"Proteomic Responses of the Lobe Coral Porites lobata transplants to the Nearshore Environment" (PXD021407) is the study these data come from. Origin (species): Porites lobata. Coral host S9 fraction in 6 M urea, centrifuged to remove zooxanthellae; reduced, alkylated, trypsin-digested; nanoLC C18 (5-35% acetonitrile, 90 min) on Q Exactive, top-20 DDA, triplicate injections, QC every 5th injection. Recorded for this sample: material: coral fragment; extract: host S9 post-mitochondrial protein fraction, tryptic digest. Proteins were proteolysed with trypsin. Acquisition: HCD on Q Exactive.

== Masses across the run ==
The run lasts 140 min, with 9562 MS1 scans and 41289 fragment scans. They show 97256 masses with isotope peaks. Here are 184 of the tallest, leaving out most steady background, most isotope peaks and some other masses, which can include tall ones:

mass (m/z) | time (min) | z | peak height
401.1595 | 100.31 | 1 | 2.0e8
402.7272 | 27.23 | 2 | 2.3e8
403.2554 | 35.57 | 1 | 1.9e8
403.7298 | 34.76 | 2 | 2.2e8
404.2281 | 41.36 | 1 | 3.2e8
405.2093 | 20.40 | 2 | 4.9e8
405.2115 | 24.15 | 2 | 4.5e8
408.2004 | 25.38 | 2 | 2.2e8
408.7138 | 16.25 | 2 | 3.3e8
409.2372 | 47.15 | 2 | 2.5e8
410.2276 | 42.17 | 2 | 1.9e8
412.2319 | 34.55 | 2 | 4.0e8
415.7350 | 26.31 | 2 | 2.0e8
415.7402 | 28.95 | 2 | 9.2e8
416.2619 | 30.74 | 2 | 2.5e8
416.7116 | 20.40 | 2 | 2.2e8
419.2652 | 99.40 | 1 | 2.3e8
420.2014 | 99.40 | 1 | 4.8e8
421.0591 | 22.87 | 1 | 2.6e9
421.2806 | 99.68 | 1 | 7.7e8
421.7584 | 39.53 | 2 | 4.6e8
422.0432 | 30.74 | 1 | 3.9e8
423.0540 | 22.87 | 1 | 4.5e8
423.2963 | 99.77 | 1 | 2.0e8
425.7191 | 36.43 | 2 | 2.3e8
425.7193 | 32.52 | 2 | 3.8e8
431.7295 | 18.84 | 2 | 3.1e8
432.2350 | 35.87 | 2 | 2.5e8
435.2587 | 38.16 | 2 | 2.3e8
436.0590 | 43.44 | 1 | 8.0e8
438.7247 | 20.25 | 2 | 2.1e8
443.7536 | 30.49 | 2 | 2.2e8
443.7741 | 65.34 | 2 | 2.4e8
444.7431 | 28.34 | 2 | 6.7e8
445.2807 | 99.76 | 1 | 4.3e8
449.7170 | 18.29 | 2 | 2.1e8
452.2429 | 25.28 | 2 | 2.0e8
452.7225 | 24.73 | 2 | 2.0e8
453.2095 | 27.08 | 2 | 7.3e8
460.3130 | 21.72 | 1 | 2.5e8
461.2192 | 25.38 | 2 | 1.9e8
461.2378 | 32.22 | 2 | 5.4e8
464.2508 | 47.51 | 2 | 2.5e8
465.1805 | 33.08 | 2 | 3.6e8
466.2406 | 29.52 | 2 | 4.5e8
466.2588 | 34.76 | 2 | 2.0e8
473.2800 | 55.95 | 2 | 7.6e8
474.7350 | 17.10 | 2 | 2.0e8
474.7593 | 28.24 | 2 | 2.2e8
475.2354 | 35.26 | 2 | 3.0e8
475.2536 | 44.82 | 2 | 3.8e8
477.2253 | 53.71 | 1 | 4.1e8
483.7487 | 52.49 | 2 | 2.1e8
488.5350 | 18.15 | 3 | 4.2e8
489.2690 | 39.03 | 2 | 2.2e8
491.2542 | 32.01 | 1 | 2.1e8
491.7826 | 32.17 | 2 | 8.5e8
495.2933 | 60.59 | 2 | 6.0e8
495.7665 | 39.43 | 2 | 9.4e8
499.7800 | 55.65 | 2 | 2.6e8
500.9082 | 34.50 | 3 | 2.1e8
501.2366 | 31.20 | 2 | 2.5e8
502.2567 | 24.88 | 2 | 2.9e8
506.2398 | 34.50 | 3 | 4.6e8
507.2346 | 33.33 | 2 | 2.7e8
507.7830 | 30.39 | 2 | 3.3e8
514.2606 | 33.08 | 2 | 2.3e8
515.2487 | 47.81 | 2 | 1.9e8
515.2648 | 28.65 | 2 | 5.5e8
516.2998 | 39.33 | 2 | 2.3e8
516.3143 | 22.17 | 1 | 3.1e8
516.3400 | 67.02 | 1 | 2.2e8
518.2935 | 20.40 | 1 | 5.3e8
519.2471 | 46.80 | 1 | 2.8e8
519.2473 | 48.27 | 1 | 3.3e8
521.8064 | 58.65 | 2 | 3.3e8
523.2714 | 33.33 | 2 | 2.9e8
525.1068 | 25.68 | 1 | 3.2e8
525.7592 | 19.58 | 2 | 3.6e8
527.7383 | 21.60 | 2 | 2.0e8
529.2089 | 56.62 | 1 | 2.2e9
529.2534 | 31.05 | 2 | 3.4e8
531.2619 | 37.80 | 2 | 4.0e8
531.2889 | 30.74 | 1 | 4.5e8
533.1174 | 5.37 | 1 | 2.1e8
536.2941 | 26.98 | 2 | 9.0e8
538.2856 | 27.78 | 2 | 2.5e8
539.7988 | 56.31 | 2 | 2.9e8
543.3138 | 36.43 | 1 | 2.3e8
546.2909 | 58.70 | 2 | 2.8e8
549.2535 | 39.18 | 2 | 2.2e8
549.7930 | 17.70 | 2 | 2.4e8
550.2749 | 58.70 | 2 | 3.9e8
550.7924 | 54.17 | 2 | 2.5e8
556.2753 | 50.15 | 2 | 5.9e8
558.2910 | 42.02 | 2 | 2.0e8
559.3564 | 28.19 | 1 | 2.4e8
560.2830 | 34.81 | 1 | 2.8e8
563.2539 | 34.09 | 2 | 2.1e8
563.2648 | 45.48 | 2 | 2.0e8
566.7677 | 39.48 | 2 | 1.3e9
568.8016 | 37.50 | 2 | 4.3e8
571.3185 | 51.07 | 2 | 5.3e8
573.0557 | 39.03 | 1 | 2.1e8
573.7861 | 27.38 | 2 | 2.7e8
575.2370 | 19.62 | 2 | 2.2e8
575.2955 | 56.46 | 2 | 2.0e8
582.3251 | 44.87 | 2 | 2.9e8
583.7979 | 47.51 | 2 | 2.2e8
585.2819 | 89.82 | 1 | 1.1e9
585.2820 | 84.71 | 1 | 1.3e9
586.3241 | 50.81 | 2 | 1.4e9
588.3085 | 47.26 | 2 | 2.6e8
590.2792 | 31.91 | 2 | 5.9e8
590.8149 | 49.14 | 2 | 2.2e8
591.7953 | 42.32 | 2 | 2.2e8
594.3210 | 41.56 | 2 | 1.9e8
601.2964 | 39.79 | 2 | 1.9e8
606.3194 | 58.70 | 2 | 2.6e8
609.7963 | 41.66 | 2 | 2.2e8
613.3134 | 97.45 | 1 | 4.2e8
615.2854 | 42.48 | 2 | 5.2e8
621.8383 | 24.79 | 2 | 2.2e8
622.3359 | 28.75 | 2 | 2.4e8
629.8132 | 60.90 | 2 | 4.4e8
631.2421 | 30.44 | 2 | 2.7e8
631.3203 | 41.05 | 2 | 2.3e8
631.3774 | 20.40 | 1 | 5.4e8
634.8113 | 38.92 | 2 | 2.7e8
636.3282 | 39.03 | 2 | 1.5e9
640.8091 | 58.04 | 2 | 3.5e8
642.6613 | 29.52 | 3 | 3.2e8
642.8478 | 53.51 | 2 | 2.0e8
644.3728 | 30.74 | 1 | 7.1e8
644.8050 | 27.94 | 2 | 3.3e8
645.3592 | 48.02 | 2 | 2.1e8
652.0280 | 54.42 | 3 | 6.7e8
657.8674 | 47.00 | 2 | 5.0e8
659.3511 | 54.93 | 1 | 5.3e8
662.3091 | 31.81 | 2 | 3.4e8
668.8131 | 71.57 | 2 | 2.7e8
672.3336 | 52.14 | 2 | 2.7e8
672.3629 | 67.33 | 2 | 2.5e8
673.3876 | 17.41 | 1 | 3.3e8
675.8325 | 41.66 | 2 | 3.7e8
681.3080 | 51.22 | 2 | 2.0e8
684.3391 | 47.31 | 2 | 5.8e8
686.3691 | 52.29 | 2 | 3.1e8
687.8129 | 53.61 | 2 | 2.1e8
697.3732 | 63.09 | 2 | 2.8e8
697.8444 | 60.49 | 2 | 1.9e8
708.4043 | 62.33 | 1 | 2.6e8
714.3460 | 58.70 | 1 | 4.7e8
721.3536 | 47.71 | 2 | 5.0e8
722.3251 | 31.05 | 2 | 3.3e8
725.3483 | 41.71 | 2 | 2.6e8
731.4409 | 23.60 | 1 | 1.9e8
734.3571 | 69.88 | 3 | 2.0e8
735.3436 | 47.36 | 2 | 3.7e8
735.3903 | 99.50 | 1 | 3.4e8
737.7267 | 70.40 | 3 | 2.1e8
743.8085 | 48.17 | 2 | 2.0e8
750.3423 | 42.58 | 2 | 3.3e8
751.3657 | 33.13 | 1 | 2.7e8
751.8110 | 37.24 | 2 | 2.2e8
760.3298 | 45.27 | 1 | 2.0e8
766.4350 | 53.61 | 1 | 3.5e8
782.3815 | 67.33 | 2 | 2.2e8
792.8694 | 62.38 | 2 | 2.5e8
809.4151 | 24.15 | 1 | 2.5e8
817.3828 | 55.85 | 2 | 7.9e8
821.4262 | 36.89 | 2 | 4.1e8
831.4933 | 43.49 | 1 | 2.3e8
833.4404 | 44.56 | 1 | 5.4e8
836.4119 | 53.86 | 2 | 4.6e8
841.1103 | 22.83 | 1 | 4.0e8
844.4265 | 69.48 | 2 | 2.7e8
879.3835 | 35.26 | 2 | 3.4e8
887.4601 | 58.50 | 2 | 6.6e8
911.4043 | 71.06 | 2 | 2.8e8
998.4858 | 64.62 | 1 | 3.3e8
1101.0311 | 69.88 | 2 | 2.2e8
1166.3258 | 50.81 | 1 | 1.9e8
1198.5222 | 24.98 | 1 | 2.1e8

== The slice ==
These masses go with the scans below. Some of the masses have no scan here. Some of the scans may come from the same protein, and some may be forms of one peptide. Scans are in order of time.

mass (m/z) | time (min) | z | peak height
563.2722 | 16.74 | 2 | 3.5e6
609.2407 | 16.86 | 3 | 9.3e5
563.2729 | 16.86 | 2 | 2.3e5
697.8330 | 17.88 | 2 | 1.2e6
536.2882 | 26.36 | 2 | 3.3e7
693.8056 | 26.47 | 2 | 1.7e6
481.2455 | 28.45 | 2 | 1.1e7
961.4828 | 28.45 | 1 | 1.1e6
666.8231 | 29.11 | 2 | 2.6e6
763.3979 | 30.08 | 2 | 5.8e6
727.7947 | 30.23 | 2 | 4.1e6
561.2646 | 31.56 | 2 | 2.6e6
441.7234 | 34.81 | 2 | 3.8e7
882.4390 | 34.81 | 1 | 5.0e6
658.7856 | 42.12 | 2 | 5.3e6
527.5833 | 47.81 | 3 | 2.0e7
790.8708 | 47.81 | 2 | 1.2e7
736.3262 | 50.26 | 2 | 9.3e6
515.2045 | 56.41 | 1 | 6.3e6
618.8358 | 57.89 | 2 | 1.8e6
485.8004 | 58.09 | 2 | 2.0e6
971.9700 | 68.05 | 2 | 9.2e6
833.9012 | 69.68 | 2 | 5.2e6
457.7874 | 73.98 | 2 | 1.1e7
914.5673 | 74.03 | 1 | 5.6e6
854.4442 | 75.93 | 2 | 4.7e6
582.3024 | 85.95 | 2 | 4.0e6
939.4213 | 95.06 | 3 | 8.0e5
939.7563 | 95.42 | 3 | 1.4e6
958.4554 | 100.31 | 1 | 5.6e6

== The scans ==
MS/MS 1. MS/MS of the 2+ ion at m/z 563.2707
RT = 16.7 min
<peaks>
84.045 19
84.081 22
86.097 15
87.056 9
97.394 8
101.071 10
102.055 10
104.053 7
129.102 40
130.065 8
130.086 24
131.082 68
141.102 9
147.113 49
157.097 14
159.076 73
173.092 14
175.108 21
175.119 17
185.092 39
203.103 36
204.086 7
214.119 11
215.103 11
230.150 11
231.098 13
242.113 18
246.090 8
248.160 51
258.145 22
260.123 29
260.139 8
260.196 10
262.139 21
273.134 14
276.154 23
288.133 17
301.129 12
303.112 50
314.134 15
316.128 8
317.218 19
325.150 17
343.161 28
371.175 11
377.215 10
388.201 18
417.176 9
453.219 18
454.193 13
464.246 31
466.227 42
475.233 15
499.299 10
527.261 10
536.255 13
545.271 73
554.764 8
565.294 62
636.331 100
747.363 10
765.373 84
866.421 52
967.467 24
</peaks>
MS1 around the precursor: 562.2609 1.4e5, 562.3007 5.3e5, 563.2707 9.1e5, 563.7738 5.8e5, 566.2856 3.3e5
Possible peptides:
1. SATTEATSTTR 99%
Peaks accounted for: 84.045 imm E-H2O, 102.055 imm E, 131.082 a2, 159.076 b2, 173.092 int. AT, 175.108 int. TT-CO, 175.119 y1, 185.092 int. TT-H2O, 203.103 int. TT, 231.098 int. TE, 242.113 b3-H2O, 260.123 b3, 343.161 b4-H2O, 377.215 y3, 464.246 y4, 475.233 y9-H2O²⁺, 554.764 p-NH3²⁺, 565.294 y5, 636.331 y6, 747.363 y7-H2O, 765.373 y7, 866.421 y8, 967.467 y9

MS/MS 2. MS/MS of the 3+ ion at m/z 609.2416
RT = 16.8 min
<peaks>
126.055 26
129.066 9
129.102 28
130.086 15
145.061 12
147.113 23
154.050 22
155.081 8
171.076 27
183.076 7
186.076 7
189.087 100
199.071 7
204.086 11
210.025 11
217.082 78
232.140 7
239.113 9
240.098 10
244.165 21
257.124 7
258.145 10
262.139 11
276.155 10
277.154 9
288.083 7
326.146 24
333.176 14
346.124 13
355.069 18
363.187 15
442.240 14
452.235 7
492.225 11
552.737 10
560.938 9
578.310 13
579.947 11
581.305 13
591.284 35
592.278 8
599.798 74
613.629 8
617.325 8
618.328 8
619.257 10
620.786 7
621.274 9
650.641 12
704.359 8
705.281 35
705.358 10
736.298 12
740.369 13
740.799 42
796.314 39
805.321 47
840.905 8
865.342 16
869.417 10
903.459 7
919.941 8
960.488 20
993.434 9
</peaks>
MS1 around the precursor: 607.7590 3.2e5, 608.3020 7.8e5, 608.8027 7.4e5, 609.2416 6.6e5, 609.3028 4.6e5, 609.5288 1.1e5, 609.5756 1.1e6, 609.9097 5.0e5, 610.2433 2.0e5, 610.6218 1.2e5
Possible peptides:
1. SEEAGDDEKEDEESEK 99%
Peaks accounted for: 129.066 int. AG, 129.102 y1-H2O, 130.086 y1-NH3, 147.113 y1, 189.087 a2, 199.071 b2-H2O, 217.082 b2, 258.145 y2-H2O, 276.155 y2, 288.083 int. GDD, 346.124 b3, 363.187 y3, 492.225 y4, 552.737 y9-H2O²⁺, 619.257 y10²⁺, 621.274 y5, 705.281 y12²⁺, 736.298 y6, 740.799 y13²⁺, 796.314 y14-H2O²⁺, 805.321 y14²⁺, 865.342 y7, 993.434 y8

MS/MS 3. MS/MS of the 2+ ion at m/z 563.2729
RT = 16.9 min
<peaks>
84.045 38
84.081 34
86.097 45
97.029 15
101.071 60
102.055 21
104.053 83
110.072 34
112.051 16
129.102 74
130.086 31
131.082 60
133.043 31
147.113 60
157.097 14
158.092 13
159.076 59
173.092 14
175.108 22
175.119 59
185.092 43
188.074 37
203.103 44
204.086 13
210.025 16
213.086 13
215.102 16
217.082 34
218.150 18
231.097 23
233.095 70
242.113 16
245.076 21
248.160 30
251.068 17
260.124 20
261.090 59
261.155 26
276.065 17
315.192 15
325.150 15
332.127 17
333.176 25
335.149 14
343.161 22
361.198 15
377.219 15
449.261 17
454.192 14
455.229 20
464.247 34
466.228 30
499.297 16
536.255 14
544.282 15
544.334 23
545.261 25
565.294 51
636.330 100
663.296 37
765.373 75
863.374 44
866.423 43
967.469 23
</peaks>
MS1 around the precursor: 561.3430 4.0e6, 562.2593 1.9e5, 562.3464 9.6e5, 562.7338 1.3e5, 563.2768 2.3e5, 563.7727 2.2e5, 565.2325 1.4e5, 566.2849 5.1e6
Same precursor as scan 1 and at about the same time. Shared peaks include that scan's y1, y3, y4, y5, y6, y7, y8 and y9.
Possible peptides:
1. SATTEATSTTR 99%
Peaks accounted for: 84.045 imm E-H2O, 102.055 imm E, 131.082 a2, 158.092 y1-NH3, 159.076 b2, 175.119 y1, 242.113 b3-H2O, 260.124 b3, 343.161 b4-H2O, 377.219 y3, 464.247 y4, 565.294 y5, 636.330 y6, 765.373 y7, 866.423 y8, 967.469 y9

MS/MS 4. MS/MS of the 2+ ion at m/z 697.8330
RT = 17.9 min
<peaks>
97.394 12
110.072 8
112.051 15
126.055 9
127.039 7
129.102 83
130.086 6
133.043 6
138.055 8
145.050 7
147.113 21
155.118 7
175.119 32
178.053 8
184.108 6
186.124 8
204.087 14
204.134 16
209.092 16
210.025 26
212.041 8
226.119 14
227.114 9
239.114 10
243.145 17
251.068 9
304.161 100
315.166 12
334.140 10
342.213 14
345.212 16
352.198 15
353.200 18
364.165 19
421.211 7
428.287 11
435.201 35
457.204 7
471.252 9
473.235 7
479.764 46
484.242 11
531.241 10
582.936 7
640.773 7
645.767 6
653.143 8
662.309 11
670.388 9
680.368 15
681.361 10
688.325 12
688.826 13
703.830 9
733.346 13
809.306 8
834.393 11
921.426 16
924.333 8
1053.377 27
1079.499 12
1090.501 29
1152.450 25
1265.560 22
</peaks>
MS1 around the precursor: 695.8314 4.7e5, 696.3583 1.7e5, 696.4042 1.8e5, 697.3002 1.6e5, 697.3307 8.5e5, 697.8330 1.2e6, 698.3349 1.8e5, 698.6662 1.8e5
Possible peptides:
1. KGESASTASGVDER via the M+1 peak 99%
Peaks accounted for: 175.119 y1, 186.124 b2, 304.161 y2, 315.166 b3, 473.235 b5, 531.241 y11-H2O²⁺, 662.309 y6, 688.325 p-H2O²⁺, 688.826 p-H2O²⁺ M+1, 733.346 y7, 834.393 y8, 921.426 y9, 1079.499 y11, 1090.501 b12, 1265.560 y13

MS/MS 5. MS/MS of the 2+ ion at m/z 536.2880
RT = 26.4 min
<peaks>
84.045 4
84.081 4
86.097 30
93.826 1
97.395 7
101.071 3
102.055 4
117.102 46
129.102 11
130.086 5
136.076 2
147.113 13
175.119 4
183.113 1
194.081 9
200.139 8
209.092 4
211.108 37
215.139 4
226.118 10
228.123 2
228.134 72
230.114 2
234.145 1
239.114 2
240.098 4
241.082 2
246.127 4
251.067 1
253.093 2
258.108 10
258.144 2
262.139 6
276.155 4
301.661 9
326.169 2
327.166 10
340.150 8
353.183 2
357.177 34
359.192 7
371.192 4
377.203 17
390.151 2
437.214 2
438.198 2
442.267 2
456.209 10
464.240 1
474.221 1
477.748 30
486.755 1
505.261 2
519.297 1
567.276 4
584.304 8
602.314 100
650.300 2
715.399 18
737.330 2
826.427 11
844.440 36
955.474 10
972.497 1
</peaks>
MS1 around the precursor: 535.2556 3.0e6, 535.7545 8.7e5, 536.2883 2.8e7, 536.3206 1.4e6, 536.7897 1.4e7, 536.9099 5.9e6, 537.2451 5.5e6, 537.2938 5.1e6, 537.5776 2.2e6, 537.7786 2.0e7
Possible peptides:
1. VQEIPQTEK 99%
Peaks accounted for: 84.045 imm E-H2O, 84.081 imm K-NH3, 86.097 imm L/I, 101.071 imm Q, 102.055 imm E, 129.102 y1-H2O, 130.086 y1-NH3, 147.113 y1, 200.139 a2, 211.108 b2-NH3, 226.118 int. PQ, 228.134 b2, 230.114 int. QT, 240.098 int. QE-H2O, 258.108 int. QE, 258.144 y2-H2O, 276.155 y2, 301.661 y5²⁺, 327.166 int. PQT, 340.150 b3-NH3, 353.183 int. QEI-H2O, 357.177 b3, 359.192 y3-H2O, 371.192 int. QEI, 377.203 y3, 456.209 int. PQTE, 477.748 y8-H2O²⁺, 486.755 y8²⁺, 505.261 y4, 584.304 y5-H2O, 602.314 y5, 715.399 y6, 826.427 y7-H2O, 844.440 y7, 955.474 y8-NH3, 972.497 y8

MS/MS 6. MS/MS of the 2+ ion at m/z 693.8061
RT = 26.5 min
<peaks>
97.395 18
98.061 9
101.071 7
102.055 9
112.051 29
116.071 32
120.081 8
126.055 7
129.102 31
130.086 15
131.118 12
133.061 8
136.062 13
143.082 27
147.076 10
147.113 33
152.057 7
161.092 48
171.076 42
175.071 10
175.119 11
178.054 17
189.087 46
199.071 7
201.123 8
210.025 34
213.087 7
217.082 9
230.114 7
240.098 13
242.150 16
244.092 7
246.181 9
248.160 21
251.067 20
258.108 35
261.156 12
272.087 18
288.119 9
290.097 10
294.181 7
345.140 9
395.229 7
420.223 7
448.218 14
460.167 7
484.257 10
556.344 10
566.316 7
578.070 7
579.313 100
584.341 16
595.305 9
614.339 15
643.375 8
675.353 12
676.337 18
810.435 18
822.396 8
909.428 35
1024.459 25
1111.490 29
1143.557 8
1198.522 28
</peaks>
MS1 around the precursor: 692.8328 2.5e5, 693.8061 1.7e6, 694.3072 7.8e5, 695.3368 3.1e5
Possible peptides:
1. STSSDSQDPSFTK 99%
Peaks accounted for: 101.071 imm Q, 120.081 imm F, 129.102 y1-H2O, 130.086 y1-NH3, 147.076 int. SS-CO, 147.113 y1, 161.092 a2, 171.076 b2-H2O, 175.071 int. SS, 189.087 b2, 213.087 int. DP, 244.092 int. QD, 248.160 y2, 258.108 b3-H2O, 272.087 int. SSD-H2O, 290.097 int. SSD, 345.140 b4-H2O, 395.229 y3, 460.167 b5-H2O, 579.313 y5, 822.396 y7, 909.428 y8, 1024.459 y9, 1111.490 y10, 1198.522 y11

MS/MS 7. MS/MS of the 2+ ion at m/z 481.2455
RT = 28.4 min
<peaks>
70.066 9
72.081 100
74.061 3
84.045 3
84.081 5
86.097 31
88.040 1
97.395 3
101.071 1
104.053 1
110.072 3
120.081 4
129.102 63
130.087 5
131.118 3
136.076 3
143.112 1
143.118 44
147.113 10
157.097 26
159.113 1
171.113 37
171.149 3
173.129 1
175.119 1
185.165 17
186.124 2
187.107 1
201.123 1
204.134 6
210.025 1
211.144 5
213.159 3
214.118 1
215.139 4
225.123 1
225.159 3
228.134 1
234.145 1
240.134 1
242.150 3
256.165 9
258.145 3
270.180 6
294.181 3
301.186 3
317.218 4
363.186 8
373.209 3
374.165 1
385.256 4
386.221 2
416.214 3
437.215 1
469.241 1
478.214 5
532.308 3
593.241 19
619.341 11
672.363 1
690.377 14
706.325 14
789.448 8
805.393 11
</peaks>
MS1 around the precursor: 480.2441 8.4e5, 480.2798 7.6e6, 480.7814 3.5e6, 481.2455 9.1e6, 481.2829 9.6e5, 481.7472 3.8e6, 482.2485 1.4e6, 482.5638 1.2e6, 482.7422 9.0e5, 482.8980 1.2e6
Possible peptides:
1. GVVIDDSEK 99%
Peaks accounted for: 72.081 imm V, 84.045 imm E-H2O, 84.081 imm K-NH3, 86.097 imm L/I, 88.040 imm D, 129.102 a2, 130.087 y1-NH3, 147.113 y1, 157.097 b2, 185.165 int. VI-CO, 213.159 int. VI, 256.165 b3, 258.145 y2-H2O, 363.186 y3, 478.214 y4, 593.241 y5, 706.325 y6, 805.393 y7
Probable second peptide in the scan: AVVASGSALGK (2+), giving 171.113 b2, 204.134 y2, 270.180 b3, 317.218 y3, 532.308 y6, 619.341 y7, 690.377 y8, 789.448 y9

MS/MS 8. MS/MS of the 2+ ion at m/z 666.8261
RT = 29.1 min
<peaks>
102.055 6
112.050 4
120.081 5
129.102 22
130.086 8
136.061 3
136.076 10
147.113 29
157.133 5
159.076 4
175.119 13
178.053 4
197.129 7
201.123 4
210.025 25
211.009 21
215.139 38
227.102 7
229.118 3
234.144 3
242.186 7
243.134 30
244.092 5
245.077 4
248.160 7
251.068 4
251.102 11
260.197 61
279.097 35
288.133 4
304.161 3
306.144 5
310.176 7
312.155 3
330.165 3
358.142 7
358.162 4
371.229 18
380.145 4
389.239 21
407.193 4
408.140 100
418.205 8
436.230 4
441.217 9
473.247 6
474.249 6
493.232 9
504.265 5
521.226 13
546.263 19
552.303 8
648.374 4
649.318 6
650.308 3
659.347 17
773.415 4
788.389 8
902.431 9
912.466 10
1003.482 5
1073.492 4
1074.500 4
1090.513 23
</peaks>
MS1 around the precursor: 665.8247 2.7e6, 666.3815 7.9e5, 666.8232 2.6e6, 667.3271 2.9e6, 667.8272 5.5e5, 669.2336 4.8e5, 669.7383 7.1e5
Possible peptides:
1. LESTNEIQNER 99%
Peaks accounted for: 102.055 imm E, 175.119 y1, 215.139 a2, 243.134 b2, 304.161 y2, 312.155 b3-H2O, 330.165 b3, 418.205 y3, 546.263 y4, 659.347 y5, 788.389 y6, 902.431 y7, 1003.482 y8, 1073.492 y9-NH3, 1074.500 y9-NH3 M+1, 1090.513 y9

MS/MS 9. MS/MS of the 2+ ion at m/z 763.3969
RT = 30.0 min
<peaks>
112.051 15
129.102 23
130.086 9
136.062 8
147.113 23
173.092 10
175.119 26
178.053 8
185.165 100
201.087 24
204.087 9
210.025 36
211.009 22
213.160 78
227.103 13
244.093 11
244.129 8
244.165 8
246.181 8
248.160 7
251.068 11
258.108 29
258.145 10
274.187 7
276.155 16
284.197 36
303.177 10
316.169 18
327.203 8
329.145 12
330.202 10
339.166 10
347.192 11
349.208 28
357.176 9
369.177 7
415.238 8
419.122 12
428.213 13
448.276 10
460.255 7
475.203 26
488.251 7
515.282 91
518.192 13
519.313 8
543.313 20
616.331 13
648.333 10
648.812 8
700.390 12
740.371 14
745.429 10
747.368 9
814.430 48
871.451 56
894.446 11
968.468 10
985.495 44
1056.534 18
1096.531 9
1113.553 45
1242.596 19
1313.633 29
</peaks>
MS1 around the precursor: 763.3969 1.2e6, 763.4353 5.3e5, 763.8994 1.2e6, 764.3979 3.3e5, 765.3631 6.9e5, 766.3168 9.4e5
Possible peptides:
1. VIAEGANGPTTPAAEK 99%
Peaks accounted for: 129.102 y1-H2O, 130.086 y1-NH3, 147.113 y1, 173.092 int. AE-CO, 185.165 a2, 201.087 int. AE, 213.160 b2, 258.108 int. AEG, 258.145 y2-H2O, 276.155 y2, 284.197 b3, 329.145 int. AEGA, 347.192 y3, 357.176 int. GPTT, 369.177 int. PAAE, 515.282 y5, 616.331 y6, 648.812 y14-NH3²⁺, 814.430 y8, 871.451 y9, 968.468 y10-NH3, 985.495 y10, 1056.534 y11, 1096.531 y12-NH3, 1113.553 y12, 1242.596 y13, 1313.633 y14

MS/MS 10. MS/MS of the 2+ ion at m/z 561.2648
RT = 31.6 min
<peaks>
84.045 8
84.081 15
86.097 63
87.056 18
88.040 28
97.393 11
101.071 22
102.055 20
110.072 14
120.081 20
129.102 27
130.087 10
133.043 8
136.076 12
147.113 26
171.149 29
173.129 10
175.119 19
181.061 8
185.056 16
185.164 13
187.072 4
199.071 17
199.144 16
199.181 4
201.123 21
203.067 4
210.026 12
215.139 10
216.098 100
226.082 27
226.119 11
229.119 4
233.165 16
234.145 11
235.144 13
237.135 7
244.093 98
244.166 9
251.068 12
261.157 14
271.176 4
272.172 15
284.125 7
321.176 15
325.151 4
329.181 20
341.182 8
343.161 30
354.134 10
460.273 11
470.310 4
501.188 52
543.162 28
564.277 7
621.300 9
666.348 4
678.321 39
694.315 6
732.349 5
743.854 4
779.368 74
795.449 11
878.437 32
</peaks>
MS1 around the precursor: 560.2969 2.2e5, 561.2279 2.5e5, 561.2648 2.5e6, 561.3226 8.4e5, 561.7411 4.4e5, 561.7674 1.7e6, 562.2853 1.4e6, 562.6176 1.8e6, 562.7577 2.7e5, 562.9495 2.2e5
Possible peptides:
1. NEVTGGGWSSK 99%
Peaks accounted for: 84.045 imm E-H2O, 84.081 imm K-NH3, 87.056 a1, 102.055 imm E, 129.102 y1-H2O, 130.087 y1-NH3, 147.113 y1, 173.129 int. VT-CO, 201.123 int. VT, 216.098 a2, 226.082 b2-H2O, 229.119 int. EV, 234.145 y2, 244.093 b2, 321.176 y3, 325.151 b3-H2O, 343.161 b3, 564.277 y5, 621.300 y6, 678.321 y7, 779.368 y8, 878.437 y9

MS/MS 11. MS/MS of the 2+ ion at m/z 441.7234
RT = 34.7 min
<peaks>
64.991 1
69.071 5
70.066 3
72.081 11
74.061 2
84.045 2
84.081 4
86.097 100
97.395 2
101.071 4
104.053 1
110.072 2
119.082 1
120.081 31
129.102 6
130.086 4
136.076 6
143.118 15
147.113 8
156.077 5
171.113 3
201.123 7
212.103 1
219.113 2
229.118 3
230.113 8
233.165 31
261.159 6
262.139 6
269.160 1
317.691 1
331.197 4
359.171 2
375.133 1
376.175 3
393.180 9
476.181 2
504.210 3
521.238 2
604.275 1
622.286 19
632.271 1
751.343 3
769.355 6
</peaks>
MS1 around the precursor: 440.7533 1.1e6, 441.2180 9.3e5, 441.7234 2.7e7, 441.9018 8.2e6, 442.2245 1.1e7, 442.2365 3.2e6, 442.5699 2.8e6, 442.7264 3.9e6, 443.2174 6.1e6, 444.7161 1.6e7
Possible peptides:
1. IFTQMDK 99%
Peaks accounted for: 74.061 imm T, 84.045 imm Q-NH3, 84.081 imm K-NH3, 86.097 imm L/I, 101.071 imm Q, 104.053 imm M, 120.081 imm F, 129.102 y1-H2O, 130.086 y1-NH3, 147.113 y1, 212.103 int. TQ-H2O, 230.113 int. TQ, 233.165 a2, 261.159 b2, 262.139 y2, 375.133 int. QMD, 376.175 y6-H2O²⁺, 393.180 y3, 476.181 int. TQMD, 504.210 y4-NH3, 521.238 y4, 604.275 b5-NH3, 622.286 y5, 751.343 y6-H2O, 769.355 y6

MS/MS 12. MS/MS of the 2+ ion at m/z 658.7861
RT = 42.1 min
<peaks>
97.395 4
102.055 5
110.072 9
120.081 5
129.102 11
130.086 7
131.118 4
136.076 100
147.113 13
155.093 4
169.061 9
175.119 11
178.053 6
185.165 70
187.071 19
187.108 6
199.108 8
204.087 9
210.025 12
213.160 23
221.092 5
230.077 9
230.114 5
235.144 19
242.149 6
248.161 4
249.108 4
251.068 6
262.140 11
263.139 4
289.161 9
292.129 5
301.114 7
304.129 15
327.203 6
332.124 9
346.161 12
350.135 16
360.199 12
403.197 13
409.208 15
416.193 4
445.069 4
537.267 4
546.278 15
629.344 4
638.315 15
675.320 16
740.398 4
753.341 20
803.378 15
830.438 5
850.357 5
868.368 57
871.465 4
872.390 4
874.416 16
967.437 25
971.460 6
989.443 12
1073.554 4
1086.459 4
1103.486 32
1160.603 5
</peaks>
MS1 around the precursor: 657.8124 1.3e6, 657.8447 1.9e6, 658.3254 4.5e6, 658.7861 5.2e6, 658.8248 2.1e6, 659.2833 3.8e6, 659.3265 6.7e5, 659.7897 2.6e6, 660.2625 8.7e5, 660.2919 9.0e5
Possible peptides:
1. EGYVDDTQFDK 99%
Peaks accounted for: 102.055 a1, 120.081 imm F, 129.102 y1-H2O, 130.086 y1-NH3, 136.076 imm Y, 147.113 y1, 169.061 b2-H2O, 187.071 b2, 221.092 int. GY, 230.114 int. TQ, 235.144 int. YV-CO, 262.140 y2, 263.139 int. YV, 332.124 b3-H2O, 350.135 b3, 409.208 y3, 537.267 y4, 638.315 y5, 753.341 y6, 850.357 y7-H2O, 868.368 y7, 967.437 y8

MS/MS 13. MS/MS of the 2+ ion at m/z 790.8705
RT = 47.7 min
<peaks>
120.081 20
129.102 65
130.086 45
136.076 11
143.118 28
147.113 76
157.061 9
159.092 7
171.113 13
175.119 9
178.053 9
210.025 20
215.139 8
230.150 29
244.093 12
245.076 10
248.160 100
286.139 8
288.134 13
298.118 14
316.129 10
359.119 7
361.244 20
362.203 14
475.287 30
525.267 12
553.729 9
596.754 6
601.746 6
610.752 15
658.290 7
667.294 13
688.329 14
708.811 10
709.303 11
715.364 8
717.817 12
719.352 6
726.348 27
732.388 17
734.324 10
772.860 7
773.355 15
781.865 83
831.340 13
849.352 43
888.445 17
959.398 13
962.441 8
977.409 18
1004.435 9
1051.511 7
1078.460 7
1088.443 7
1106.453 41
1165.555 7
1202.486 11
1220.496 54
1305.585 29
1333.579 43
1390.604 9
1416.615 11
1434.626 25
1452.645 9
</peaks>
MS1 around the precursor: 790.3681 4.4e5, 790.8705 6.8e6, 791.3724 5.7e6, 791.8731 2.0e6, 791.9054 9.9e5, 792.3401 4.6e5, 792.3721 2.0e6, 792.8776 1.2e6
Possible peptides:
1. AVDENYSIYYSQK via the M+1 peak 99%
Peaks accounted for: 129.102 y1-H2O, 130.086 y1-NH3, 136.076 imm Y, 143.118 a2, 147.113 y1, 171.113 b2, 286.139 b3, 359.119 int. DEN, 362.203 y3, 525.267 y4, 688.329 y5, 888.445 y7, 1051.511 y8, 1165.555 y9

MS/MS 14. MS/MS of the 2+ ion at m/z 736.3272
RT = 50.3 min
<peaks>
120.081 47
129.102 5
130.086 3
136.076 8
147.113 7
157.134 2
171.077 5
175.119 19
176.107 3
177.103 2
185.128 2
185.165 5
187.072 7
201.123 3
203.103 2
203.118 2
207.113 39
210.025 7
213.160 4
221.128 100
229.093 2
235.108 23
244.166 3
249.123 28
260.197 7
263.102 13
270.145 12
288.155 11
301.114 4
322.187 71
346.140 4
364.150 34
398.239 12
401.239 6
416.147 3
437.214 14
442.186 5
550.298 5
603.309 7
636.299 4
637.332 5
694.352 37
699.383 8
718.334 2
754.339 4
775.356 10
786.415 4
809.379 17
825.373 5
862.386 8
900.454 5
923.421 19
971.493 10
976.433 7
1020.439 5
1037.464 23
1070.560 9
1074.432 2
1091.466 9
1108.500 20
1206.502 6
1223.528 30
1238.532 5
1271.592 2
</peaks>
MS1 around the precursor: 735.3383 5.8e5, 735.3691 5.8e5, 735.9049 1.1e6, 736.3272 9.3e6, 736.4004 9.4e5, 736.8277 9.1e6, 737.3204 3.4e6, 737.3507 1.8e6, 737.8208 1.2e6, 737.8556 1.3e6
Possible peptides:
1. TFDANNDGSIDFR 99%
Peaks accounted for: 120.081 imm F, 175.119 y1, 187.072 int. DA, 201.123 int. SI, 221.128 a2, 229.093 int. NN, 235.108 int. FD-CO, 249.123 b2, 263.102 int. FD, 301.114 int. DAN, 322.187 y2, 346.140 b3-H2O, 364.150 b3, 437.214 y3, 550.298 y4, 637.332 y5, 694.352 y6, 809.379 y7, 923.421 y8, 1020.439 y9-NH3, 1037.464 y9, 1091.466 y10-NH3, 1108.500 y10, 1206.502 y11-NH3, 1223.528 y11

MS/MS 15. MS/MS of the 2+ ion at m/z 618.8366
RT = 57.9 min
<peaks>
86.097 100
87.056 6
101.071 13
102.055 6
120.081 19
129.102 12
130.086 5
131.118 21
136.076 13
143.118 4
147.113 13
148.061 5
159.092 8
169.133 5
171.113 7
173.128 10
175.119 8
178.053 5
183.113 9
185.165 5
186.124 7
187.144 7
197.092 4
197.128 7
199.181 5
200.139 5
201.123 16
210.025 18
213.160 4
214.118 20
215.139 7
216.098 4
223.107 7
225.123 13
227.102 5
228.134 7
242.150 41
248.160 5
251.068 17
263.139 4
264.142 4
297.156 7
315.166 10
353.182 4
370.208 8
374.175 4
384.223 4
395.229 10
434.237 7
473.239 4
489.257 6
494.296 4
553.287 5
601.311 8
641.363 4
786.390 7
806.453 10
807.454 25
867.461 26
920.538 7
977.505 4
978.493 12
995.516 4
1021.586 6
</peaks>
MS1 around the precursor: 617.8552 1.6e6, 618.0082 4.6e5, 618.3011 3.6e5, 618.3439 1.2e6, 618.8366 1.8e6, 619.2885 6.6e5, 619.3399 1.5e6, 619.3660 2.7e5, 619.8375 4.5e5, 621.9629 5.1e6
Possible peptides:
1. LQQPEFVFTK 98%
Peaks accounted for: 86.097 imm L/I, 101.071 imm Q, 102.055 imm E, 120.081 imm F, 129.102 y1-H2O, 130.086 y1-NH3, 147.113 y1, 225.123 b2-NH3, 227.102 int. PE, 242.150 b2, 248.160 y2, 353.182 b3-NH3, 370.208 b3, 395.229 y3, 434.237 y7²⁺, 473.239 int. PEFV, 489.257 y8-H2O²⁺, 494.296 y4, 553.287 y9-H2O²⁺, 641.363 y5, 867.461 y7, 977.505 y8-H2O, 978.493 y8-NH3, 995.516 y8

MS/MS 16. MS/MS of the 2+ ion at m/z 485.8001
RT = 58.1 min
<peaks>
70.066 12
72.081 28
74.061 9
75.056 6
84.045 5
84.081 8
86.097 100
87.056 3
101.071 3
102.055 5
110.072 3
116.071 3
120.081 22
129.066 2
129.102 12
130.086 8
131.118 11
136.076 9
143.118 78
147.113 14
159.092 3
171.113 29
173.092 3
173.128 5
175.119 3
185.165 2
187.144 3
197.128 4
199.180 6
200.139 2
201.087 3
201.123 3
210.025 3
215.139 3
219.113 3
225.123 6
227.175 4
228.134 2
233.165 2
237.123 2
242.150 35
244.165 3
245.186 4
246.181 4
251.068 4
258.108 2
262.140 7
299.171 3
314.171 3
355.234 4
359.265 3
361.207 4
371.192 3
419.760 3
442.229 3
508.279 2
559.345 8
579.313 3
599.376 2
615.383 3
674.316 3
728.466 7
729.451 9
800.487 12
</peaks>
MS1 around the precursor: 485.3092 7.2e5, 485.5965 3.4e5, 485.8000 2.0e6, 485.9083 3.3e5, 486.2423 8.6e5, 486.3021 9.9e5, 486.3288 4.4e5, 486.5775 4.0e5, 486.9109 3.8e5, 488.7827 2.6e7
Possible peptides:
1. GIAGIAEIVK 99%
Peaks accounted for: 72.081 imm V, 84.045 imm E-H2O, 84.081 imm K-NH3, 86.097 imm L/I, 101.071 int. AG-CO, 102.055 imm E, 129.066 int. AG, 129.102 y1-H2O, 130.086 y1-NH3, 143.118 a2, 147.113 y1, 171.113 b2, 173.092 int. AE-CO, 201.087 int. AE, 242.150 b3, 246.181 y2, 299.171 b4, 314.171 int. IAE, 355.234 int. IAGI, 359.265 y3, 371.192 int. GIAE, 559.345 y5, 729.451 y7, 800.487 y8

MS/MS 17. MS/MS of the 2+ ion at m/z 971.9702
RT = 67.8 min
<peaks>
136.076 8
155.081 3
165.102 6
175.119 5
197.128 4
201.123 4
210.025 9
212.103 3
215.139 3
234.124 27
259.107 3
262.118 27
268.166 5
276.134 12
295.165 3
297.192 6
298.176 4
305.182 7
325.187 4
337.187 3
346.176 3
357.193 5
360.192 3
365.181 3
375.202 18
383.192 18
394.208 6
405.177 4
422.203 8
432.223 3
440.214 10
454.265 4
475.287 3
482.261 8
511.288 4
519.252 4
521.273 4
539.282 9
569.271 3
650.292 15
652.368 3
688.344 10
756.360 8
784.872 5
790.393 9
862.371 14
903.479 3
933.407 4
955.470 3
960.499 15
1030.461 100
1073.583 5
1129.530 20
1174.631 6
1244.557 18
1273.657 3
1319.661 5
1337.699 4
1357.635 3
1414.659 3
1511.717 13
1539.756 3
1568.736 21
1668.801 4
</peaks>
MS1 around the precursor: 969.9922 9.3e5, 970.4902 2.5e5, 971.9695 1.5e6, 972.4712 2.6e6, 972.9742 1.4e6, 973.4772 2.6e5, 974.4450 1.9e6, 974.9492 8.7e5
Possible peptides:
1. NFIGPGLDVPAPDMGTGER 99%
Peaks accounted for: 155.081 int. GP, 175.119 y1, 197.128 int. VP, 212.103 int. GPG, 234.124 a2, 262.118 b2, 268.166 int. IGP, 325.187 int. IGPG, 357.193 b3-H2O, 375.202 b3, 383.192 int. PGLD, 432.223 b4, 482.261 int. PGLDV, 519.252 y5, 569.271 b6-NH3, 650.292 y6, 756.360 y15²⁺, 784.872 y16²⁺, 862.371 y8, 933.407 y9, 1030.461 y10, 1129.530 y11, 1244.557 y12, 1357.635 y13, 1414.659 y14, 1511.717 y15, 1568.736 y16

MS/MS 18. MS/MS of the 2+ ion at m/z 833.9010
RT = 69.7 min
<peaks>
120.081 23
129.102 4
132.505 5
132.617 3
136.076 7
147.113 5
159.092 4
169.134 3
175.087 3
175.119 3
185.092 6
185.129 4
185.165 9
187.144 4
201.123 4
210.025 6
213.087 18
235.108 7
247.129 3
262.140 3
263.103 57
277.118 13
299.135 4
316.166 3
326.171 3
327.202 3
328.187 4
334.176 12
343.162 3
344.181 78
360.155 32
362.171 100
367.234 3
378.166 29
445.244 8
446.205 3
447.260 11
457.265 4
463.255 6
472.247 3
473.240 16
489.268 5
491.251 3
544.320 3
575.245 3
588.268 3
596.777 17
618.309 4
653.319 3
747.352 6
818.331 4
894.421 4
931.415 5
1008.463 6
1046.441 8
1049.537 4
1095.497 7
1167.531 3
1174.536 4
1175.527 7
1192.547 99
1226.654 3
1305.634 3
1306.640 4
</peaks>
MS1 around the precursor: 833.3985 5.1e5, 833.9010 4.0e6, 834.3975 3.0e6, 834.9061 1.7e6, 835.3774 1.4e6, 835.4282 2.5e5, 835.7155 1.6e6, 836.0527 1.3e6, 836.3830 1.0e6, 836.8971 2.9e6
Possible peptides:
1. FDVIPSNFEENLDK 99%
Peaks accounted for: 120.081 imm F, 129.102 y1-H2O, 147.113 y1, 185.092 int. PS, 235.108 a2, 262.140 y2, 263.103 b2, 277.118 int. FE, 299.135 int. PSN, 328.187 int. DVI, 334.176 a3, 343.162 int. NLD, 362.171 b3, 446.205 int. PSNF, 489.268 y4, 575.245 int. PSNFE, 588.268 y10-NH3²⁺, 596.777 y10²⁺, 618.309 y5, 653.319 y11²⁺, 747.352 y6, 894.421 y7, 1008.463 y8, 1095.497 y9, 1174.536 y10-H2O, 1175.527 y10-NH3, 1192.547 y10, 1305.634 y11, 1306.640 y11 M+1

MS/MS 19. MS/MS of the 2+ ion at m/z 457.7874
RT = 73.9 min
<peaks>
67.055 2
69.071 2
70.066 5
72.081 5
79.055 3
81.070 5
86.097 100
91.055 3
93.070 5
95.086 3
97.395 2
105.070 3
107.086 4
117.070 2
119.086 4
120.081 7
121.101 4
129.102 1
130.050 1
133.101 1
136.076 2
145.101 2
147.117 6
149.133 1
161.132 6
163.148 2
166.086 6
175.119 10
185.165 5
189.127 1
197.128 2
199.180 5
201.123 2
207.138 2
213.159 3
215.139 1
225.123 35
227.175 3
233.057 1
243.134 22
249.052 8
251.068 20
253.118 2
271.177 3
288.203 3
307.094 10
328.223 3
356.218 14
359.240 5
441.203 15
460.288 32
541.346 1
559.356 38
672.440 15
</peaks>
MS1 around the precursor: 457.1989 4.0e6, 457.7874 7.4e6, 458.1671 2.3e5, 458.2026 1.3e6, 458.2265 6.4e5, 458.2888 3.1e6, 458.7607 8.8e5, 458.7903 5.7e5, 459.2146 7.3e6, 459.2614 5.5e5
Possible peptides:
1. (+42.01)-SILVTAIR 99%
Peaks accounted for: 72.081 imm V, 86.097 imm L/I, 130.050 b1, 175.119 y1, 185.165 int. LV-CO, 199.180 int. IL-CO, 201.123 int. VT, 213.159 int. LV, 215.139 a2, 225.123 b2-H2O, 227.175 int. IL, 243.134 b2, 271.177 y2-NH3, 288.203 y2, 328.223 a3, 356.218 b3, 359.240 y3, 460.288 y4, 541.346 y5-H2O, 559.356 y5, 672.440 y6

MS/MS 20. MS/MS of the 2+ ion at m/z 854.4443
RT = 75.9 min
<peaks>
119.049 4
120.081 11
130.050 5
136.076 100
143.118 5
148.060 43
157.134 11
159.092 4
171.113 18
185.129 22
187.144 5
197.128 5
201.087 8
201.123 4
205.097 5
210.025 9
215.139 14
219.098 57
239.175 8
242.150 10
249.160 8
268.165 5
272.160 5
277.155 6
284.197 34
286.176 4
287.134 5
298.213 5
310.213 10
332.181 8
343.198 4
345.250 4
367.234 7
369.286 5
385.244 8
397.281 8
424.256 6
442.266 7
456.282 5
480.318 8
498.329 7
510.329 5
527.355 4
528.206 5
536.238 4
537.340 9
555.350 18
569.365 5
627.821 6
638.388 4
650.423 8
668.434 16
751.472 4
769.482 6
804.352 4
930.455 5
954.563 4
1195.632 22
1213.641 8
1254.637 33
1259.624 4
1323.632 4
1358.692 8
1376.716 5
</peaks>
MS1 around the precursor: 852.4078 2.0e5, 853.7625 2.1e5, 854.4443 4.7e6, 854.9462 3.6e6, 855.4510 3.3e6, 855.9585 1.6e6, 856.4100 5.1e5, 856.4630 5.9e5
Possible peptides:
1. VALLTGITGQDGSYLAE 99%
Peaks accounted for: 130.050 y1-H2O, 136.076 imm Y, 143.118 a2, 148.060 y1, 157.134 int. AL-CO, 171.113 b2, 185.129 int. AL, 187.144 int. LT-CO, 197.128 int. LT-H2O, 201.087 y2-H2O, 215.139 int. LT, 219.098 y2, 249.160 int. YL-CO, 272.160 int. LTG, 277.155 int. YL, 284.197 b3, 287.134 int. TGQ, 298.213 int. ALL, 332.181 y3, 369.286 a4, 385.244 int. LLTG, 397.281 b4, 480.318 b5-H2O, 498.329 b5, 527.355 a6, 537.340 b6-H2O, 555.350 b6, 650.423 b7-H2O, 668.434 b7, 751.472 b8-H2O, 769.482 b8, 954.563 b10, 1195.632 b13-H2O, 1213.641 b13, 1358.692 b14-H2O, 1376.716 b14

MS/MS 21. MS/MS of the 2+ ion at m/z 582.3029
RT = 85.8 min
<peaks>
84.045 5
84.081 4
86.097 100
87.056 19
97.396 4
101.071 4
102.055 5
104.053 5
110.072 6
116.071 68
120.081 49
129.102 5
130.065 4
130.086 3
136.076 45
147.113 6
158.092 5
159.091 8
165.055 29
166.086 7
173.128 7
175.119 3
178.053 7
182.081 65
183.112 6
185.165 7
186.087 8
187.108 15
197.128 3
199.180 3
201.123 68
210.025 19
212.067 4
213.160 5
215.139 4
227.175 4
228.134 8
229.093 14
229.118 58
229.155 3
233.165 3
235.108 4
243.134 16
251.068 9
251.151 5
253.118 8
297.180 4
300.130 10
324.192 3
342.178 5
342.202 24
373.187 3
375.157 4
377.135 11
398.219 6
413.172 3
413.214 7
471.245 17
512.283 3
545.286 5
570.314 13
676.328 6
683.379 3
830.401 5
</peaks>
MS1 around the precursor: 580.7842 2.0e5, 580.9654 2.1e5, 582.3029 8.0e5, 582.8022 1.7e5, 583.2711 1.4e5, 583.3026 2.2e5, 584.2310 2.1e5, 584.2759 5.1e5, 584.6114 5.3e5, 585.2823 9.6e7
Possible peptides: no peptide assigned

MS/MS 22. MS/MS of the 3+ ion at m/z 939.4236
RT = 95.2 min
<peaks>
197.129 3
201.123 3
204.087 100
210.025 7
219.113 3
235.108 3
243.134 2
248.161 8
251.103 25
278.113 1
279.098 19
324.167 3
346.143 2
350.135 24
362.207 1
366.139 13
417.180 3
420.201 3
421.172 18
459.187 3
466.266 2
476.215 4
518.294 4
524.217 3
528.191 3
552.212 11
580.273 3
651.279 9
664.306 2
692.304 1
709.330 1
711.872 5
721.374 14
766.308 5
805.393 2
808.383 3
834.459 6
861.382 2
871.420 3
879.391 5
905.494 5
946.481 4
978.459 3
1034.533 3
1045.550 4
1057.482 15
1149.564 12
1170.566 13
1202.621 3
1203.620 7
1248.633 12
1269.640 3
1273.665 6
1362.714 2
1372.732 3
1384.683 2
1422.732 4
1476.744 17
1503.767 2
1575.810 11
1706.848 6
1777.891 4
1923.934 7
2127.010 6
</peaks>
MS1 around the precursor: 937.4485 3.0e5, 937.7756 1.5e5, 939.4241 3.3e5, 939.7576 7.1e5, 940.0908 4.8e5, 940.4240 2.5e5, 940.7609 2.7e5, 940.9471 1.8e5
Possible peptides:
1. DYAAMVDIVDEAIGN(+892.32)VTK 90%
Peaks accounted for: 201.123 int. VT, 204.087 ox HexNAc, 235.108 int. YA, 248.161 y2, 251.103 a2, 279.098 b2, 346.143 int. MVD, 350.135 b3, 366.139 ox HexHexNAc, 417.180 int. AMVD, 421.172 b4, 518.294 y5, 524.217 a5, 528.191 ox Hex2HexNAc, 552.212 b5, 651.279 b6, 766.308 b7, 861.382 b8-H2O, 879.391 b8, 946.481 y9, 978.459 b9, 1045.550 y10, 1273.665 y12, 1372.732 y13, 1503.767 y14, 1923.934 Y0, 2127.010 Y1

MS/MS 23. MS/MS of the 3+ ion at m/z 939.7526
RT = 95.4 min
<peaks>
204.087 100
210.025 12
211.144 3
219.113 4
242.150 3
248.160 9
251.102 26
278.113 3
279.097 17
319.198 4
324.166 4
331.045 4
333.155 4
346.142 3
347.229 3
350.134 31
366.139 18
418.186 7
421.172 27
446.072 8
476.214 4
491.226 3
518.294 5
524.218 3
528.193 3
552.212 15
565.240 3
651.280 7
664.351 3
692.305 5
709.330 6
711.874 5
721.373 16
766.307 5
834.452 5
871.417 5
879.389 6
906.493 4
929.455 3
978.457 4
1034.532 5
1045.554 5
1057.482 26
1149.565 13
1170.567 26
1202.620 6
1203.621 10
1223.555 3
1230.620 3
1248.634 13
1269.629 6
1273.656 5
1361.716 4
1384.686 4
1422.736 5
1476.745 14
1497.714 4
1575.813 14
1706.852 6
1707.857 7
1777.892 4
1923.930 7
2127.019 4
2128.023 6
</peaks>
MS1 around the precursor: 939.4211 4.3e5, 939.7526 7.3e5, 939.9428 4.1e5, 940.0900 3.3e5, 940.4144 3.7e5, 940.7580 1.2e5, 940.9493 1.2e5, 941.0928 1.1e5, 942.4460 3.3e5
Possible peptides:
1. DYAAMVDIVDEAIGN(+892.32)VTK via the M+1 peak 90%
Peaks accounted for: 204.087 ox HexNAc, 242.150 int. AIG, 248.160 y2, 251.102 a2, 279.097 b2, 346.142 int. MVD, 347.229 y3, 350.134 b3, 366.139 ox HexHexNAc, 421.172 b4, 518.294 y5, 524.218 a5, 528.193 ox Hex2HexNAc, 552.212 b5, 651.280 b6, 766.307 b7, 879.389 b8, 929.455 y9-NH3, 978.457 b9, 1045.554 y10, 1273.656 y12, 1923.930 Y0, 2127.019 Y1, 2128.023 Y1 M+1

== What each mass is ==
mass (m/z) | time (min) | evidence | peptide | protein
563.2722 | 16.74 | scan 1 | SATTEATSTTR | Uncharacterized protein (A0ABN8NF75)
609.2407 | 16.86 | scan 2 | SEEAGDDEKEDEESEK | Uncharacterized protein (A0ABN8MSP8)
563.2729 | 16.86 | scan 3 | SATTEATSTTR | Uncharacterized protein (A0ABN8NF75)
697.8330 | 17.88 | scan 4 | KGESASTASGVDER via the M+1 peak | Uncharacterized protein (A0ABN8NF75)
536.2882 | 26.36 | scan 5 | VQEIPQTEK | GDP-mannose 4,6-dehydratase (A0ABN8R0M2)
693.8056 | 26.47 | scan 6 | STSSDSQDPSFTK | Glutamate dehydrogenase (A0ABN8MVM6)
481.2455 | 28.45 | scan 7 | GVVIDDSEK | Uncharacterized protein (A0ABN8MSP8)
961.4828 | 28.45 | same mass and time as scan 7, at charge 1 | GVVIDDSEK | Uncharacterized protein (A0ABN8MSP8)
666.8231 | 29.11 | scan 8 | LESTNEIQNER | Uncharacterized protein (A0ABN8NF75)
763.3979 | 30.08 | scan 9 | VIAEGANGPTTPAAEK | Glutamate dehydrogenase (A0ABN8MVM6)
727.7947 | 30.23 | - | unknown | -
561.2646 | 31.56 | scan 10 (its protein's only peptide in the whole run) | NEVTGGGWSSK | Protein SEC13 homolog (A0ABN8QT38) (rests on one peptide)
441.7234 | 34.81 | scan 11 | IFTQMDK | EF-hand domain-containing protein (A0ABN8QCC5)
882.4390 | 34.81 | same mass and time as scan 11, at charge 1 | IFTQMDK | EF-hand domain-containing protein (A0ABN8QCC5)
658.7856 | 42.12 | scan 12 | EGYVDDTQFDK | Thymocyte nuclear protein 1 (A0ABN8N8E2)
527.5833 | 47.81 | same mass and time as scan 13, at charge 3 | AVDENYSIYYSQK via the M+1 peak | Hemicentin-1 (A0ABN8PAN4)
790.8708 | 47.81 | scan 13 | AVDENYSIYYSQK via the M+1 peak | Hemicentin-1 (A0ABN8PAN4)
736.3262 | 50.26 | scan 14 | TFDANNDGSIDFR | EF-hand domain-containing protein (A0ABN8QCC5)
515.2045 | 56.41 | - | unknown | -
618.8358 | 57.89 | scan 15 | LQQPEFVFTK | Maestro heat-like repeat-containing protein family member 1 (A0ABN8P542)
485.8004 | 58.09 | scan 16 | GIAGIAEIVK | Thymocyte nuclear protein 1 (A0ABN8N8E2)
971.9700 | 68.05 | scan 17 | NFIGPGLDVPAPDMGTGER | Glutamate dehydrogenase (A0ABN8MVM6)
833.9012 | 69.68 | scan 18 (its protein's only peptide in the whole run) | FDVIPSNFEENLDK | Uncharacterized protein (A0ABN8N0U6) (rests on one peptide)
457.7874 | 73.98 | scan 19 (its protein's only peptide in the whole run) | (+42.01)-SILVTAIR | Myotrophin (A0ABN8P185) (rests on one peptide)
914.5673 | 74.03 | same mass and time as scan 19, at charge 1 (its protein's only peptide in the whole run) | (+42.01)-SILVTAIR | Myotrophin (A0ABN8P185) (rests on one peptide)
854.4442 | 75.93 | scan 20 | VALLTGITGQDGSYLAE | GDP-mannose 4,6-dehydratase (A0ABN8R0M2)
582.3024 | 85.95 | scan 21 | unknown | -
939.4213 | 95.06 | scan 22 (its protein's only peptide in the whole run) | DYAAMVDIVDEAIGN(+892.32)VTK | Sulfatase N-terminal domain-containing protein (A0ABN8RSA9) (rests on one peptide)
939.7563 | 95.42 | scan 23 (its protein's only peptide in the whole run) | DYAAMVDIVDEAIGN(+892.32)VTK via the M+1 peak | Sulfatase N-terminal domain-containing protein (A0ABN8RSA9) (rests on one peptide)
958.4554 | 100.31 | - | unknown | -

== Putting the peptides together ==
- Scans 1, 3, 4 and 8: 3 peptides of Uncharacterized protein (PLOB_00012684, A0ABN8NF75). These scans cover residues 6-19, 25-35 and 1630-1640 of its 3762 residues.
- Scans 2 and 7: 2 peptides of Uncharacterized protein (PLOB_00024836, A0ABN8MSP8). These scans cover residues 46-61 and 137-145 of its 350 residues.
- Scans 5 and 20: 2 peptides of GDP-mannose 4,6-dehydratase (PLOB_00011517, A0ABN8R0M2). These scans cover residues 11-27 and 148-156 of its 358 residues.
- Scans 6, 9 and 17: 3 peptides of Glutamate dehydrogenase (PLOB_00024865, A0ABN8MVM6). These scans cover residues 32-44, 193-211 and 381-396 of its 537 residues.
- Scans 11 and 14: 2 peptides of EF-hand domain-containing protein (PLOB_00005117, A0ABN8QCC5). These scans cover residues 470-482 and 551-557 of its 590 residues.
- Scans 12 and 16: 2 peptides of Thymocyte nuclear protein 1 (PLOB_00002781, A0ABN8N8E2). These scans cover residues 109-129 of its 211 residues.